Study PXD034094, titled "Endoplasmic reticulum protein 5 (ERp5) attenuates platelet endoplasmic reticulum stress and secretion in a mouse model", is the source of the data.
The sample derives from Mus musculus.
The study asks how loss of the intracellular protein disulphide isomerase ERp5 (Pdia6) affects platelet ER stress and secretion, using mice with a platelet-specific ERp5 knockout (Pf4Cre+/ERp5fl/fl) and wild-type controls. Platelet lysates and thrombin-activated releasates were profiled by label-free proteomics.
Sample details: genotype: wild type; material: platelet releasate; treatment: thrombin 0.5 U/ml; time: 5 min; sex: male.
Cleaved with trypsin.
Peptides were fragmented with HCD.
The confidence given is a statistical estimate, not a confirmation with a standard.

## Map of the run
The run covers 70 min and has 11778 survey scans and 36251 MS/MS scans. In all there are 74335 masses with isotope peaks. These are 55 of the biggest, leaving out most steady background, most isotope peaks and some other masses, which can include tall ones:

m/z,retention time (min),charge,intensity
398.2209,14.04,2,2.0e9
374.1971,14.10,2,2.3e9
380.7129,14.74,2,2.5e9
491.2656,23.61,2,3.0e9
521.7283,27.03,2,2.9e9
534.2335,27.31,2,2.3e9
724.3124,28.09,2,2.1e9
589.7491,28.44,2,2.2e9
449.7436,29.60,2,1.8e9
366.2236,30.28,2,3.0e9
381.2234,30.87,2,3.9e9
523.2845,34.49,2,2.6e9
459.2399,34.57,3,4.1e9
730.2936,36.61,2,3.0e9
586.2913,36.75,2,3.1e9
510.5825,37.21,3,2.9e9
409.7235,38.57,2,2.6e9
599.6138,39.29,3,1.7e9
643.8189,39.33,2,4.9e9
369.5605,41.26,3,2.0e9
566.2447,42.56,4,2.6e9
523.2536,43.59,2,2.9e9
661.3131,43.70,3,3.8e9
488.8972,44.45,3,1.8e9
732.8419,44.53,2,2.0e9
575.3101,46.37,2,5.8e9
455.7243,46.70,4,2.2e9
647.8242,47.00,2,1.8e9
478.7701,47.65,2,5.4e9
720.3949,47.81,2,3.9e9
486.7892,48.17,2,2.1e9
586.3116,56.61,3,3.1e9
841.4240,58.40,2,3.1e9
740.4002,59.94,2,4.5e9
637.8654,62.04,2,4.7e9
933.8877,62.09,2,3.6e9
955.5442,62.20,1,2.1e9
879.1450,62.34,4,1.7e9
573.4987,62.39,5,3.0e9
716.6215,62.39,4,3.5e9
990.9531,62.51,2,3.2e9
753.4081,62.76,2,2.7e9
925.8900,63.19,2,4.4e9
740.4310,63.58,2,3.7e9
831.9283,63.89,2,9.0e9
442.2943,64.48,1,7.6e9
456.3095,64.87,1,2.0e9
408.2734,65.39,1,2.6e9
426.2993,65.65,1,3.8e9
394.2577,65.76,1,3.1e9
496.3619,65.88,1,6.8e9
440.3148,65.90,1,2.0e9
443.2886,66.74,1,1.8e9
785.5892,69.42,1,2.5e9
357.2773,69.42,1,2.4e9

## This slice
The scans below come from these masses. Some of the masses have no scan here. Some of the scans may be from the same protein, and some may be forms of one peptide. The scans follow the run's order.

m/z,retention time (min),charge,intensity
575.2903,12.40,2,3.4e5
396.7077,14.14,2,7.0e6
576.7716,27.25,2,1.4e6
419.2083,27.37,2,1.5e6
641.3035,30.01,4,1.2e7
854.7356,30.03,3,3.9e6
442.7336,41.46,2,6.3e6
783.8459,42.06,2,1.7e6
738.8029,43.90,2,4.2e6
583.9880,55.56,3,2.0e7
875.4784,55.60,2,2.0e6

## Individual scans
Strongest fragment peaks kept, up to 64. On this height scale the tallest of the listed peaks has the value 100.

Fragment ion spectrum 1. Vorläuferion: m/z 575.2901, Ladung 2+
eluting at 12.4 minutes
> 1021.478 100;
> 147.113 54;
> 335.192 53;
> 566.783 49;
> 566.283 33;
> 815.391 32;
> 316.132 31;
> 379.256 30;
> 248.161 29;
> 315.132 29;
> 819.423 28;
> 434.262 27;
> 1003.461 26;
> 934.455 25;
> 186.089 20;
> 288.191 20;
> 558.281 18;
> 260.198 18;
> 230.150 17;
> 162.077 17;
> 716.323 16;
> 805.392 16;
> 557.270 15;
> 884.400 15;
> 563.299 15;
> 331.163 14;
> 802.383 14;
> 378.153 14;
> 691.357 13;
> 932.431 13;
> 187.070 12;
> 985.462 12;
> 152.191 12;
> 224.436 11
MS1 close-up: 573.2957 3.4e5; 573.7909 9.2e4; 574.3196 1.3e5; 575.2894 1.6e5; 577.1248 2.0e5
Peptide call: KSDQQEVSTK [very strong]
From: Multimerin-1 (Mmrn1, B2RPV6)
Peak identities: 147.11 (y1), 248.16 (y2), 335.19 (y3), 434.26 (y4), 563.30 (y5), 691.36 (y6), 819.42 (y7), 934.46 (y8), 1021.48 (y9), 331.16 (b3), 716.32 (b6), 815.39 (b7), 1003.46 (b9), 230.15 (y2-H2O), 802.38 (y7-NH3), 884.40 (b8-H2O), 985.46 (b9-H2O), 566.28 (parent-H2O^2), 566.78 (parent-NH3^2)

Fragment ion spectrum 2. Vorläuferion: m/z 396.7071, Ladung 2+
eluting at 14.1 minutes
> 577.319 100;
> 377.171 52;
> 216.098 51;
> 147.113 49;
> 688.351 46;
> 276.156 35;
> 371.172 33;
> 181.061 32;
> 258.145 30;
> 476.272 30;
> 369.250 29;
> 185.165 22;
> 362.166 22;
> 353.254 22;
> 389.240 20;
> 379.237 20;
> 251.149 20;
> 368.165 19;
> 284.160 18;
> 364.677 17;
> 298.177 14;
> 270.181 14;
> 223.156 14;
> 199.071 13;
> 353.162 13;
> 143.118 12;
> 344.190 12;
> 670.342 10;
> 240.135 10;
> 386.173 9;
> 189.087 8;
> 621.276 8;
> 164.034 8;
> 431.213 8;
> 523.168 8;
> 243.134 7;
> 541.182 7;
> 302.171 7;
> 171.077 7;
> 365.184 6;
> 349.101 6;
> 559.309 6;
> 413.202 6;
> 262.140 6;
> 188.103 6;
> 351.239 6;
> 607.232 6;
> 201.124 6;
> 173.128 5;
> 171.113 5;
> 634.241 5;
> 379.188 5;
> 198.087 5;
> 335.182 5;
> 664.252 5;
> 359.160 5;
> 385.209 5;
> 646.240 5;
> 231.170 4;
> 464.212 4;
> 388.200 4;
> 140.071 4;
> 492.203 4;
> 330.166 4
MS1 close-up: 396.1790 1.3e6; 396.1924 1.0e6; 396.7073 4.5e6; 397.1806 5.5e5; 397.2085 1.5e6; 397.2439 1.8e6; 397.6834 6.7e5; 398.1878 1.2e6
Peptide call: SQTSLEK [very strong]
From: a variant or close relative of Multimerin-1 (Mmrn1, B2RPV6)
Peak identities: 147.11 (y1), 276.16 (y2), 389.24 (y3), 476.27 (y4), 577.32 (y5), 216.10 (b2), 258.15 (y2-H2O), 559.31 (y5-H2O), 688.35 (y6-NH3), 344.19 (y6-H2O^2), 198.09 (b2-H2O), 199.07 (b2-NH3), 188.10 (a2), 388.20 (parent-NH3^2), 171.08 (internal TS-H2O), 173.13 (internal SL-CO), 189.09 (internal TS), 201.12 (internal SL), 243.13 (internal LE), 284.16 (internal TSL-H2O), 302.17 (internal TSL), 330.17 (internal SLE), 431.21 (internal TSLE)

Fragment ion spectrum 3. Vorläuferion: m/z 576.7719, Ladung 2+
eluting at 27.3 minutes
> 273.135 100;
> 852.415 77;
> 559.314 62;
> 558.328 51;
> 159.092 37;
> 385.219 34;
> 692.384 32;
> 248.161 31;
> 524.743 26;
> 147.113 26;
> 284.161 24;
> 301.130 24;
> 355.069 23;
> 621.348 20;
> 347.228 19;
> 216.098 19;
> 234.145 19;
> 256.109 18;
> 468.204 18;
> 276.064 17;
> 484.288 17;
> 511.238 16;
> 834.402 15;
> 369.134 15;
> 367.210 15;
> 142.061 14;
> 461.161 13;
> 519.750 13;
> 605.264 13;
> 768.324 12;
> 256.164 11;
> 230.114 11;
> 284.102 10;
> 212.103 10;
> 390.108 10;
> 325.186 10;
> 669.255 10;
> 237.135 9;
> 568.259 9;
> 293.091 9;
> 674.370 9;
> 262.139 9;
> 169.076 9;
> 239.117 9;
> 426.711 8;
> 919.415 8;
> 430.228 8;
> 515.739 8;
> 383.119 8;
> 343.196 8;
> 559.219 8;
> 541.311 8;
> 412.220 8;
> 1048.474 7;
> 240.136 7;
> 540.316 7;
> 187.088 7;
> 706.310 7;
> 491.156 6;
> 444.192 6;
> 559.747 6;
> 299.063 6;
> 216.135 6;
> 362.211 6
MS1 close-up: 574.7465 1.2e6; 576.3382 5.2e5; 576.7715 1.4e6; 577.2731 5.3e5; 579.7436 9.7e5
Peptide call: NWC(+57.02)AHVHTK [very strong]
From: Multimerin-1 (Mmrn1, B2RPV6)
Peak identities: 147.11 (y1), 248.16 (y2), 385.22 (y3), 484.29 (y4), 621.35 (y5), 692.38 (y6), 852.42 (y7), 426.71 (y7^2), 519.75 (y8^2), 301.13 (b2), 461.16 (b3), 669.26 (b5), 768.32 (b6), 367.21 (y3-H2O), 674.37 (y6-H2O), 834.40 (y7-H2O), 511.24 (y8-NH3^2), 284.10 (b2-NH3), 444.19 (b7-H2O^2), 273.14 (a2), 568.26 (parent-NH3^2), 237.14 (internal HV), 369.13 (internal C(+57.02)AH), 468.20 (internal C(+57.02)AHV), 159.09 (immonium W)

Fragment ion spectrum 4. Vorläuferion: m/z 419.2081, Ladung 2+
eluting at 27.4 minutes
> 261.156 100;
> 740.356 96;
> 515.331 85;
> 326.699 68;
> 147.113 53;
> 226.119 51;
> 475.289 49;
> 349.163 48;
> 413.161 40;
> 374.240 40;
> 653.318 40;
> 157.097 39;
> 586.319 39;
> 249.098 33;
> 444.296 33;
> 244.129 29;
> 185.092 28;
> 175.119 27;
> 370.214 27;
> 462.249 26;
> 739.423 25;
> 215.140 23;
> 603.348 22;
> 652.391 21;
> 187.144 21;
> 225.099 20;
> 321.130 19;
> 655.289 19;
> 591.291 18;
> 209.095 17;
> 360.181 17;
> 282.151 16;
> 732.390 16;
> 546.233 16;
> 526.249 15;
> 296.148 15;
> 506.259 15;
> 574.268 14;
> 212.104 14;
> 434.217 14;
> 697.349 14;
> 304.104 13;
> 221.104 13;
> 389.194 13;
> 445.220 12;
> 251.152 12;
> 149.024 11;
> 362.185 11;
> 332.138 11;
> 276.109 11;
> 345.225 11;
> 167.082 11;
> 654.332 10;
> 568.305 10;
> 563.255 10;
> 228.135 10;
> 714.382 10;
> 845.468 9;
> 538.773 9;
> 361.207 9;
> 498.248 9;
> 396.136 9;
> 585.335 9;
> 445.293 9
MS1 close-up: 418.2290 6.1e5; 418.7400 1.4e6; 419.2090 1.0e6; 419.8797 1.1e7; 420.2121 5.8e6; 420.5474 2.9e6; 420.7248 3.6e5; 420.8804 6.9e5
Peptide call: PSFETTR [strong]
From: Multimerin-1 (Mmrn1, B2RPV6)
Peak identities: 175.12 (y1), 506.26 (y4), 653.32 (y5), 740.36 (y6), 185.09 (b2), 167.08 (b2-H2O), 157.10 (a2)

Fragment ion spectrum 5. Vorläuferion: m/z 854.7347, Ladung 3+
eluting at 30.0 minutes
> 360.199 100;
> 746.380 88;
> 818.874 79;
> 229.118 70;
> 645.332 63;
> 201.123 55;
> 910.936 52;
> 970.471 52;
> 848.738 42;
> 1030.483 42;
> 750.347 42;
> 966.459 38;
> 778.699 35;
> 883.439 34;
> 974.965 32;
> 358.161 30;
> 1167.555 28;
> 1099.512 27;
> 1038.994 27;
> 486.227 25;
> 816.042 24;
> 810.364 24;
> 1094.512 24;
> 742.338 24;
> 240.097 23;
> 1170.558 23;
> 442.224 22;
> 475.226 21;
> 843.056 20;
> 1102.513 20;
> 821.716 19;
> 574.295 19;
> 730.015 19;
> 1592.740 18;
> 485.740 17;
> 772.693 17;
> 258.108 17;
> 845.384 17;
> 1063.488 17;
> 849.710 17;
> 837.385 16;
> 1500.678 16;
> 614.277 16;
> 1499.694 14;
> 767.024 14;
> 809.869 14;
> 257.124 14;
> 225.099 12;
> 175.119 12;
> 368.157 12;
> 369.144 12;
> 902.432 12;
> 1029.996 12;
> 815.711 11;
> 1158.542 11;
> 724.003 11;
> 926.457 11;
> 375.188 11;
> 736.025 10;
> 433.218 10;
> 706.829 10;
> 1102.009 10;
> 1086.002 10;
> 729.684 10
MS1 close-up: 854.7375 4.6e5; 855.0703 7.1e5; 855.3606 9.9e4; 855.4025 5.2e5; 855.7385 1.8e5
Peptide call: VEEQQQLAHSNQAESHTAVDQGR [very strong]
From: Multimerin-1 (Mmrn1, B2RPV6)
Peak identities: 175.12 (y1), 360.20 (y3), 475.23 (y4), 574.30 (y5), 645.33 (y6), 746.38 (y7), 883.44 (y8), 442.22 (y8^2), 970.47 (y9), 485.74 (y9^2), 1099.51 (y10), 1170.56 (y11), 706.83 (y13^2), 1499.69 (y14), 750.35 (y14^2), 818.87 (y15^2), 910.94 (y17^2), 974.97 (y18^2), 1038.99 (y19^2), 1167.56 (y21^2), 778.70 (y21^3), 821.72 (y22^3), 229.12 (b2), 358.16 (b3), 614.28 (b5), 742.34 (b6), 926.46 (b8), 1592.74 (b14), 1102.01 (b20^2), 433.22 (y8-H2O^2), 809.87 (y15-H2O^2), 810.36 (y15-NH3^2), 845.38 (y16-H2O^2), 966.46 (y18-NH3^2), 1030.00 (y19-H2O^2), 1030.48 (y19-NH3^2), 1094.51 (y20-NH3^2), 1158.54 (y21-H2O^2), 201.12 (a2), 848.74 (parent-H2O^3), 225.10 (internal HS), 240.10 (internal EQ-H2O), 257.12 (internal QQ), 258.11 (internal EQ), 1102.51 (b20^2 isotope)

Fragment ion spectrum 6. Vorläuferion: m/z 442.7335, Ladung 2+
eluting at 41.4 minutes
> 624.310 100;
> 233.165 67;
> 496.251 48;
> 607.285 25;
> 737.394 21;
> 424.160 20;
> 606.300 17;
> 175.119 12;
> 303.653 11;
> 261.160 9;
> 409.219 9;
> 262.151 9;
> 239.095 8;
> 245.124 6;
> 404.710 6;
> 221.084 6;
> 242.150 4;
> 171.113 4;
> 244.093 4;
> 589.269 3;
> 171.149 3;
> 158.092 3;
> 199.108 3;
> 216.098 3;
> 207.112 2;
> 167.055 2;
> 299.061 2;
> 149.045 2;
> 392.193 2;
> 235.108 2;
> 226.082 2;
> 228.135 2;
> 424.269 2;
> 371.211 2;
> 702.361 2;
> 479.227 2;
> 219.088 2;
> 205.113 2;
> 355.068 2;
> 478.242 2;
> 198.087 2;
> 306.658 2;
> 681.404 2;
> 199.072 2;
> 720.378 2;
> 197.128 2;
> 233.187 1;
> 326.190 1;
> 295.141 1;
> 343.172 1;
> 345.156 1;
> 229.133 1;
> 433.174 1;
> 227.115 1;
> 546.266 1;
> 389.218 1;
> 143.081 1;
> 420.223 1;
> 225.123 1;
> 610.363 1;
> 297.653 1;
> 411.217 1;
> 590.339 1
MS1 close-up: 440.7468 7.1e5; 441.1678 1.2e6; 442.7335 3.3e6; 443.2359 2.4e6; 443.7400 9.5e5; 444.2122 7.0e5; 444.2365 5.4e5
Peptide call: FLQSFSR [very strong]
From: Multimerin-1 (Mmrn1, B2RPV6)
Peak identities: 175.12 (y1), 262.15 (y2), 409.22 (y3), 496.25 (y4), 624.31 (y5), 737.39 (y6), 261.16 (b2), 389.22 (b3), 158.09 (y1-NH3), 245.12 (y2-NH3), 392.19 (y3-NH3), 478.24 (y4-H2O), 479.23 (y4-NH3), 607.29 (y5-NH3), 303.65 (y5-H2O^2), 371.21 (b3-H2O), 233.17 (a2), 198.09 (internal QS-H2O), 207.11 (internal SF-CO), 216.10 (internal QS), 235.11 (internal SF), 242.15 (internal LQ)

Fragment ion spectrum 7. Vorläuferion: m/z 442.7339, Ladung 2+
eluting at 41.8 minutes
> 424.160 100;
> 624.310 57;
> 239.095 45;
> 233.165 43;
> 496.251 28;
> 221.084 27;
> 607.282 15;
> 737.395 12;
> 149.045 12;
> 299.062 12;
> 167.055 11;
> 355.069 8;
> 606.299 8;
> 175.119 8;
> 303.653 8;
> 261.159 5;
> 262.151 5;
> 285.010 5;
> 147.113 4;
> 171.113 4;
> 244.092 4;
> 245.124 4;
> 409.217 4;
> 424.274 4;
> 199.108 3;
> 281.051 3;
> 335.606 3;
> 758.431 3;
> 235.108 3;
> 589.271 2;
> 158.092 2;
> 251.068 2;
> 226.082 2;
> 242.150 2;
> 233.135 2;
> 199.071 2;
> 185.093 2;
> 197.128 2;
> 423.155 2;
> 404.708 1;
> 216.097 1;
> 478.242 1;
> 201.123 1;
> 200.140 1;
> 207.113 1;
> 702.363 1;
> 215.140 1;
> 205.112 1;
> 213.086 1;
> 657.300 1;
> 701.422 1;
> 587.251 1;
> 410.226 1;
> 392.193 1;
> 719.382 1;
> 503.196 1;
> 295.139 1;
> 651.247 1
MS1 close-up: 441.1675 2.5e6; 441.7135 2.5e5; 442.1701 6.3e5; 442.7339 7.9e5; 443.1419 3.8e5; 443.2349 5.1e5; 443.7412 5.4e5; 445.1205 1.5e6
Same precursor as scan 6 and at about the same time. Shared peaks include scan 6's b2, y1, y2, y3, y4, y5 and y6.
Peptide call: FLQSFSR [very strong]
From: Multimerin-1 (Mmrn1, B2RPV6)
Peak identities: 175.12 (y1), 262.15 (y2), 409.22 (y3), 496.25 (y4), 624.31 (y5), 737.40 (y6), 261.16 (b2), 158.09 (y1-NH3), 245.12 (y2-NH3), 392.19 (y3-NH3), 478.24 (y4-H2O), 607.28 (y5-NH3), 303.65 (y5-H2O^2), 719.38 (y6-H2O), 233.17 (a2), 207.11 (internal SF-CO), 216.10 (internal QS), 235.11 (internal SF), 242.15 (internal LQ)

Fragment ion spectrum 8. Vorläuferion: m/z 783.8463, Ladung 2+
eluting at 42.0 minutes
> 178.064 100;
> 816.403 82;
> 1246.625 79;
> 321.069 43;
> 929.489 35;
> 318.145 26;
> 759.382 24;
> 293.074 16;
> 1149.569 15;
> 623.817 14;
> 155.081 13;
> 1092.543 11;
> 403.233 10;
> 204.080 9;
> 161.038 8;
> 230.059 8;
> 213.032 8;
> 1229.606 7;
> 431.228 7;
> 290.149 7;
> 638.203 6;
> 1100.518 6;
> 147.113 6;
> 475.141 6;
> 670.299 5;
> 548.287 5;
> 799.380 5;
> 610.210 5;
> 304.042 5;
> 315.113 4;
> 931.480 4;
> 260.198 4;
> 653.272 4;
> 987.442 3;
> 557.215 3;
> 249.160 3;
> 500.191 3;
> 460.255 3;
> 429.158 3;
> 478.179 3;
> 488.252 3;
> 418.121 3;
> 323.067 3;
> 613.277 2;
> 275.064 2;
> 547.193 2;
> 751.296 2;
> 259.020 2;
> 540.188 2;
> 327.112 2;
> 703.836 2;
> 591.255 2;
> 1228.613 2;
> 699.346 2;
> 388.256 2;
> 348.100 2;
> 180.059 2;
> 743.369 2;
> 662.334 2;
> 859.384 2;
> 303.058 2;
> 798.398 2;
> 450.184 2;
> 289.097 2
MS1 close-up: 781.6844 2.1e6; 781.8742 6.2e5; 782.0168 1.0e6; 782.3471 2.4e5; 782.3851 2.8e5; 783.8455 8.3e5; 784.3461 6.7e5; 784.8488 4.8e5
Peptide call: C(+57.02)C(+57.02)PGYIGPNC(+57.02)QLK [very strong]
From: Multimerin-1 (Mmrn1, B2RPV6)
Peak identities: 147.11 (y1), 260.20 (y2), 388.26 (y3), 548.29 (y4), 662.33 (y5), 759.38 (y6), 816.40 (y7), 929.49 (y8), 1092.54 (y9), 1149.57 (y10), 1246.63 (y11), 623.82 (y11^2), 703.84 (y12^2), 321.07 (b2), 418.12 (b3), 475.14 (b4), 638.20 (b5), 751.30 (b6), 799.38 (y7-NH3), 1229.61 (y11-NH3), 303.06 (b2-H2O), 293.07 (a2), 610.21 (a5), 155.08 (internal PG), 289.10 (internal C(+57.02)Q), 315.11 (internal C(+57.02)PG), 318.15 (internal PGY), 429.16 (internal GPNC(+57.02)), 431.23 (internal PGYI), 488.25 (internal PGYIG), 500.19 (internal PNC(+57.02)Q), 613.28 (internal PNC(+57.02)QL)

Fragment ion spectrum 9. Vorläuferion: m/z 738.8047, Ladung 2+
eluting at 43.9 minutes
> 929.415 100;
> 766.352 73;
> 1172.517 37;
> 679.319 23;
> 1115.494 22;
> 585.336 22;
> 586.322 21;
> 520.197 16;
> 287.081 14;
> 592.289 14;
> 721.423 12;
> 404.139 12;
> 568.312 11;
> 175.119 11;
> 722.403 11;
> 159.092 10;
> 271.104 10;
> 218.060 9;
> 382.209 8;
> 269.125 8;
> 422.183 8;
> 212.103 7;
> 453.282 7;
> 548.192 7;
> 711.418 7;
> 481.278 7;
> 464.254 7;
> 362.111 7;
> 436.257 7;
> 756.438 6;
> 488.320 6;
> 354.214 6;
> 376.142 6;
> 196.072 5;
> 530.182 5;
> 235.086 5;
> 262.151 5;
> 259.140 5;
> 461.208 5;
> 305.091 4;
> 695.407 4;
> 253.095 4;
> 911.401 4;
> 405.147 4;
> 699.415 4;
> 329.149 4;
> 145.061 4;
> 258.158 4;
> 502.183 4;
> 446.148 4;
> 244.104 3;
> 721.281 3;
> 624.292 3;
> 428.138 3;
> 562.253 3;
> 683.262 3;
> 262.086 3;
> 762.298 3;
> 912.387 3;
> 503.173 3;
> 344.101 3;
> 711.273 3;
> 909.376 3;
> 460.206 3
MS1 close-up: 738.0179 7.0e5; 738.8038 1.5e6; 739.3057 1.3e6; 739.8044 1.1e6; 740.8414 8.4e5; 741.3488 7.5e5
Peptide call: GSC(+57.02)GWYSSGLC(+57.02)SR [very strong]
From: Multimerin-1 (Mmrn1, B2RPV6)
Peak identities: 175.12 (y1), 262.15 (y2), 422.18 (y3), 592.29 (y5), 679.32 (y6), 766.35 (y7), 929.42 (y8), 1115.49 (y9), 1172.52 (y10), 145.06 (b2), 305.09 (b3), 362.11 (b4), 548.19 (b5), 911.40 (y8-H2O), 912.39 (y8-NH3), 287.08 (b3-H2O), 344.10 (b4-H2O), 530.18 (b5-H2O), 520.20 (a5), 218.06 (internal C(+57.02)G), 404.14 (internal C(+57.02)GW), 159.09 (immonium W)

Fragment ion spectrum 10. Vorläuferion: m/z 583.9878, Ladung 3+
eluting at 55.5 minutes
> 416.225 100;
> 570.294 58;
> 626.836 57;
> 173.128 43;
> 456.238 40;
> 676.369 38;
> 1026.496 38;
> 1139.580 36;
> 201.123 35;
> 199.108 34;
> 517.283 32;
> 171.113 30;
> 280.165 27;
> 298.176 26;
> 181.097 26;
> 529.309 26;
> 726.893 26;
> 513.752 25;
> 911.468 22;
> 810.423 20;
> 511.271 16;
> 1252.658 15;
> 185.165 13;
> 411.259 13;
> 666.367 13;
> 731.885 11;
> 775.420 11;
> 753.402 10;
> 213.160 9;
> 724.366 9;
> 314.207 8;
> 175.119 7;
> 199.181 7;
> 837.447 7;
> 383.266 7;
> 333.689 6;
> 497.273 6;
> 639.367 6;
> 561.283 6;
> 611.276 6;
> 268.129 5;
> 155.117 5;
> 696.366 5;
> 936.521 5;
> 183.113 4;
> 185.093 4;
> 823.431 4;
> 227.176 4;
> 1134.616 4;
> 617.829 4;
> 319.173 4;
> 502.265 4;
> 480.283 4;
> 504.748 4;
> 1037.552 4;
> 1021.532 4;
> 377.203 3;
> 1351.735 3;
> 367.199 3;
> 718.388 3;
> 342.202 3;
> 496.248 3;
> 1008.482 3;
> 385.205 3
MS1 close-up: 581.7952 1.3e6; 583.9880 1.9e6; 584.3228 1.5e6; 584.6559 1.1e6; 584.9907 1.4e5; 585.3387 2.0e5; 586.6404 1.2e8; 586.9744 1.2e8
Peptide call: LSPTVILDTGSHLPSGR [very strong]
From: Multimerin-1 (Mmrn1, B2RPV6)
Peak identities: 175.12 (y1), 319.17 (y3), 416.23 (y4), 529.31 (y5), 666.37 (y6), 333.69 (y6^2), 753.40 (y7), 377.20 (y7^2), 810.42 (y8), 911.47 (y9), 456.24 (y9^2), 1026.50 (y10), 513.75 (y10^2), 1139.58 (y11), 570.29 (y11^2), 1252.66 (y12), 626.84 (y12^2), 1351.74 (y13), 676.37 (y13^2), 726.89 (y14^2), 775.42 (y15^2), 517.28 (y15^3), 201.12 (b2), 298.18 (b3), 1008.48 (y10-H2O), 504.75 (y10-H2O^2), 561.28 (y11-H2O^2), 617.83 (y12-H2O^2), 183.11 (b2-H2O), 280.17 (b3-H2O), 480.28 (b5-H2O), 173.13 (a2), 171.11 (internal PT-CO), 181.10 (internal PT-H2O), 185.09 (internal SP), 185.17 (internal VI-CO), 199.11 (internal PT), 199.18 (internal IL-CO), 213.16 (internal VI), 227.18 (internal IL), 314.21 (internal TVI), 342.20 (internal ILD), 385.21 (internal SPTV), 411.26 (internal PTVI), 639.37 (internal PTVILD)

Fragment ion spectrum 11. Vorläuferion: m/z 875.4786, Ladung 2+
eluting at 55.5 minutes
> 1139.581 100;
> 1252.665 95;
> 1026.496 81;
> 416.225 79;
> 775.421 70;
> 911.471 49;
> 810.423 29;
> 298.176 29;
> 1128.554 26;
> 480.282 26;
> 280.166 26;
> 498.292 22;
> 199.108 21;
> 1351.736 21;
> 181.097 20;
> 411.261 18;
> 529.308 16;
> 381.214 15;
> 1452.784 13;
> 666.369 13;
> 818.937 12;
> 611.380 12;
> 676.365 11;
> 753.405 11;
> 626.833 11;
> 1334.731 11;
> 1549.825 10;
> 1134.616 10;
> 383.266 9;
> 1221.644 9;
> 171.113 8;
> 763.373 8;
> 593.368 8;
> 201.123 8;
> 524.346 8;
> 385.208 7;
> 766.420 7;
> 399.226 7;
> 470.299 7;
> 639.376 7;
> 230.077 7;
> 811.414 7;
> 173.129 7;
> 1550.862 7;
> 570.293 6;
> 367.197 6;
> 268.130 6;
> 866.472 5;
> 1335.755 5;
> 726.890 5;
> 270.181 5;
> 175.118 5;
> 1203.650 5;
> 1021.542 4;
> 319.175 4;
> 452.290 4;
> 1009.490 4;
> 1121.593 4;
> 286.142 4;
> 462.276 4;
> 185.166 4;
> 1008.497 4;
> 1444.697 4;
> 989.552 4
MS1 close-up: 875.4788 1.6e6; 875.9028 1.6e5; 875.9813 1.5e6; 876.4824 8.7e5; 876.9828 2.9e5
Same neutral mass as scan 10, at another charge and at about the same time. Recurring here: scan 10's y11, y11^2, y12, y12^2, y13, y13^2, y14^2 and y15^2.
Peptide call: LSPTVILDTGSHLPSGR [very strong]
From: Multimerin-1 (Mmrn1, B2RPV6)
Peak identities: 175.12 (y1), 319.18 (y3), 416.23 (y4), 529.31 (y5), 666.37 (y6), 753.41 (y7), 810.42 (y8), 911.47 (y9), 1026.50 (y10), 1139.58 (y11), 570.29 (y11^2), 1252.67 (y12), 626.83 (y12^2), 1351.74 (y13), 676.37 (y13^2), 1452.78 (y14), 726.89 (y14^2), 1549.83 (y15), 775.42 (y15^2), 818.94 (y16^2), 201.12 (b2), 298.18 (b3), 399.23 (b4), 498.29 (b5), 611.38 (b6), 1221.64 (b12), 1334.73 (b13), 766.42 (y15-H2O^2), 280.17 (b3-H2O), 381.21 (b4-H2O), 480.28 (b5-H2O), 593.37 (b6-H2O), 1203.65 (b12-H2O), 173.13 (a2), 270.18 (a3), 470.30 (a5), 866.47 (parent-H2O^2), 171.11 (internal PT-CO), 181.10 (internal PT-H2O), 199.11 (internal PT), 268.13 (internal SPT-H2O), 286.14 (internal SPT), 385.21 (internal SPTV), 411.26 (internal PTVI), 524.35 (internal PTVIL), 639.38 (internal PTVILD)

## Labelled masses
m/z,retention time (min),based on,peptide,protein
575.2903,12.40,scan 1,KSDQQEVSTK,Mmrn1
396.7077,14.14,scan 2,SQTSLEK,a variant or close relative of Mmrn1
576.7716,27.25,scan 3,NWC(+57.02)AHVHTK,Mmrn1
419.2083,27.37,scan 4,PSFETTR,Mmrn1
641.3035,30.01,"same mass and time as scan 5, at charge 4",VEEQQQLAHSNQAESHTAVDQGR,Mmrn1
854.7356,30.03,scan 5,VEEQQQLAHSNQAESHTAVDQGR,Mmrn1
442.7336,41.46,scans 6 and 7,FLQSFSR,Mmrn1
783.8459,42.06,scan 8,C(+57.02)C(+57.02)PGYIGPNC(+57.02)QLK,Mmrn1
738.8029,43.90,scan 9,GSC(+57.02)GWYSSGLC(+57.02)SR,Mmrn1
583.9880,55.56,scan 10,LSPTVILDTGSHLPSGR,Mmrn1
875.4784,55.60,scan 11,LSPTVILDTGSHLPSGR,Mmrn1

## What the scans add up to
- Scans 1, 2, 3, 4, 5, 6, 7, 8, 9, 10 and 11: 9 peptides of Multimerin-1 (Mmrn1, B2RPV6) or of its close relatives.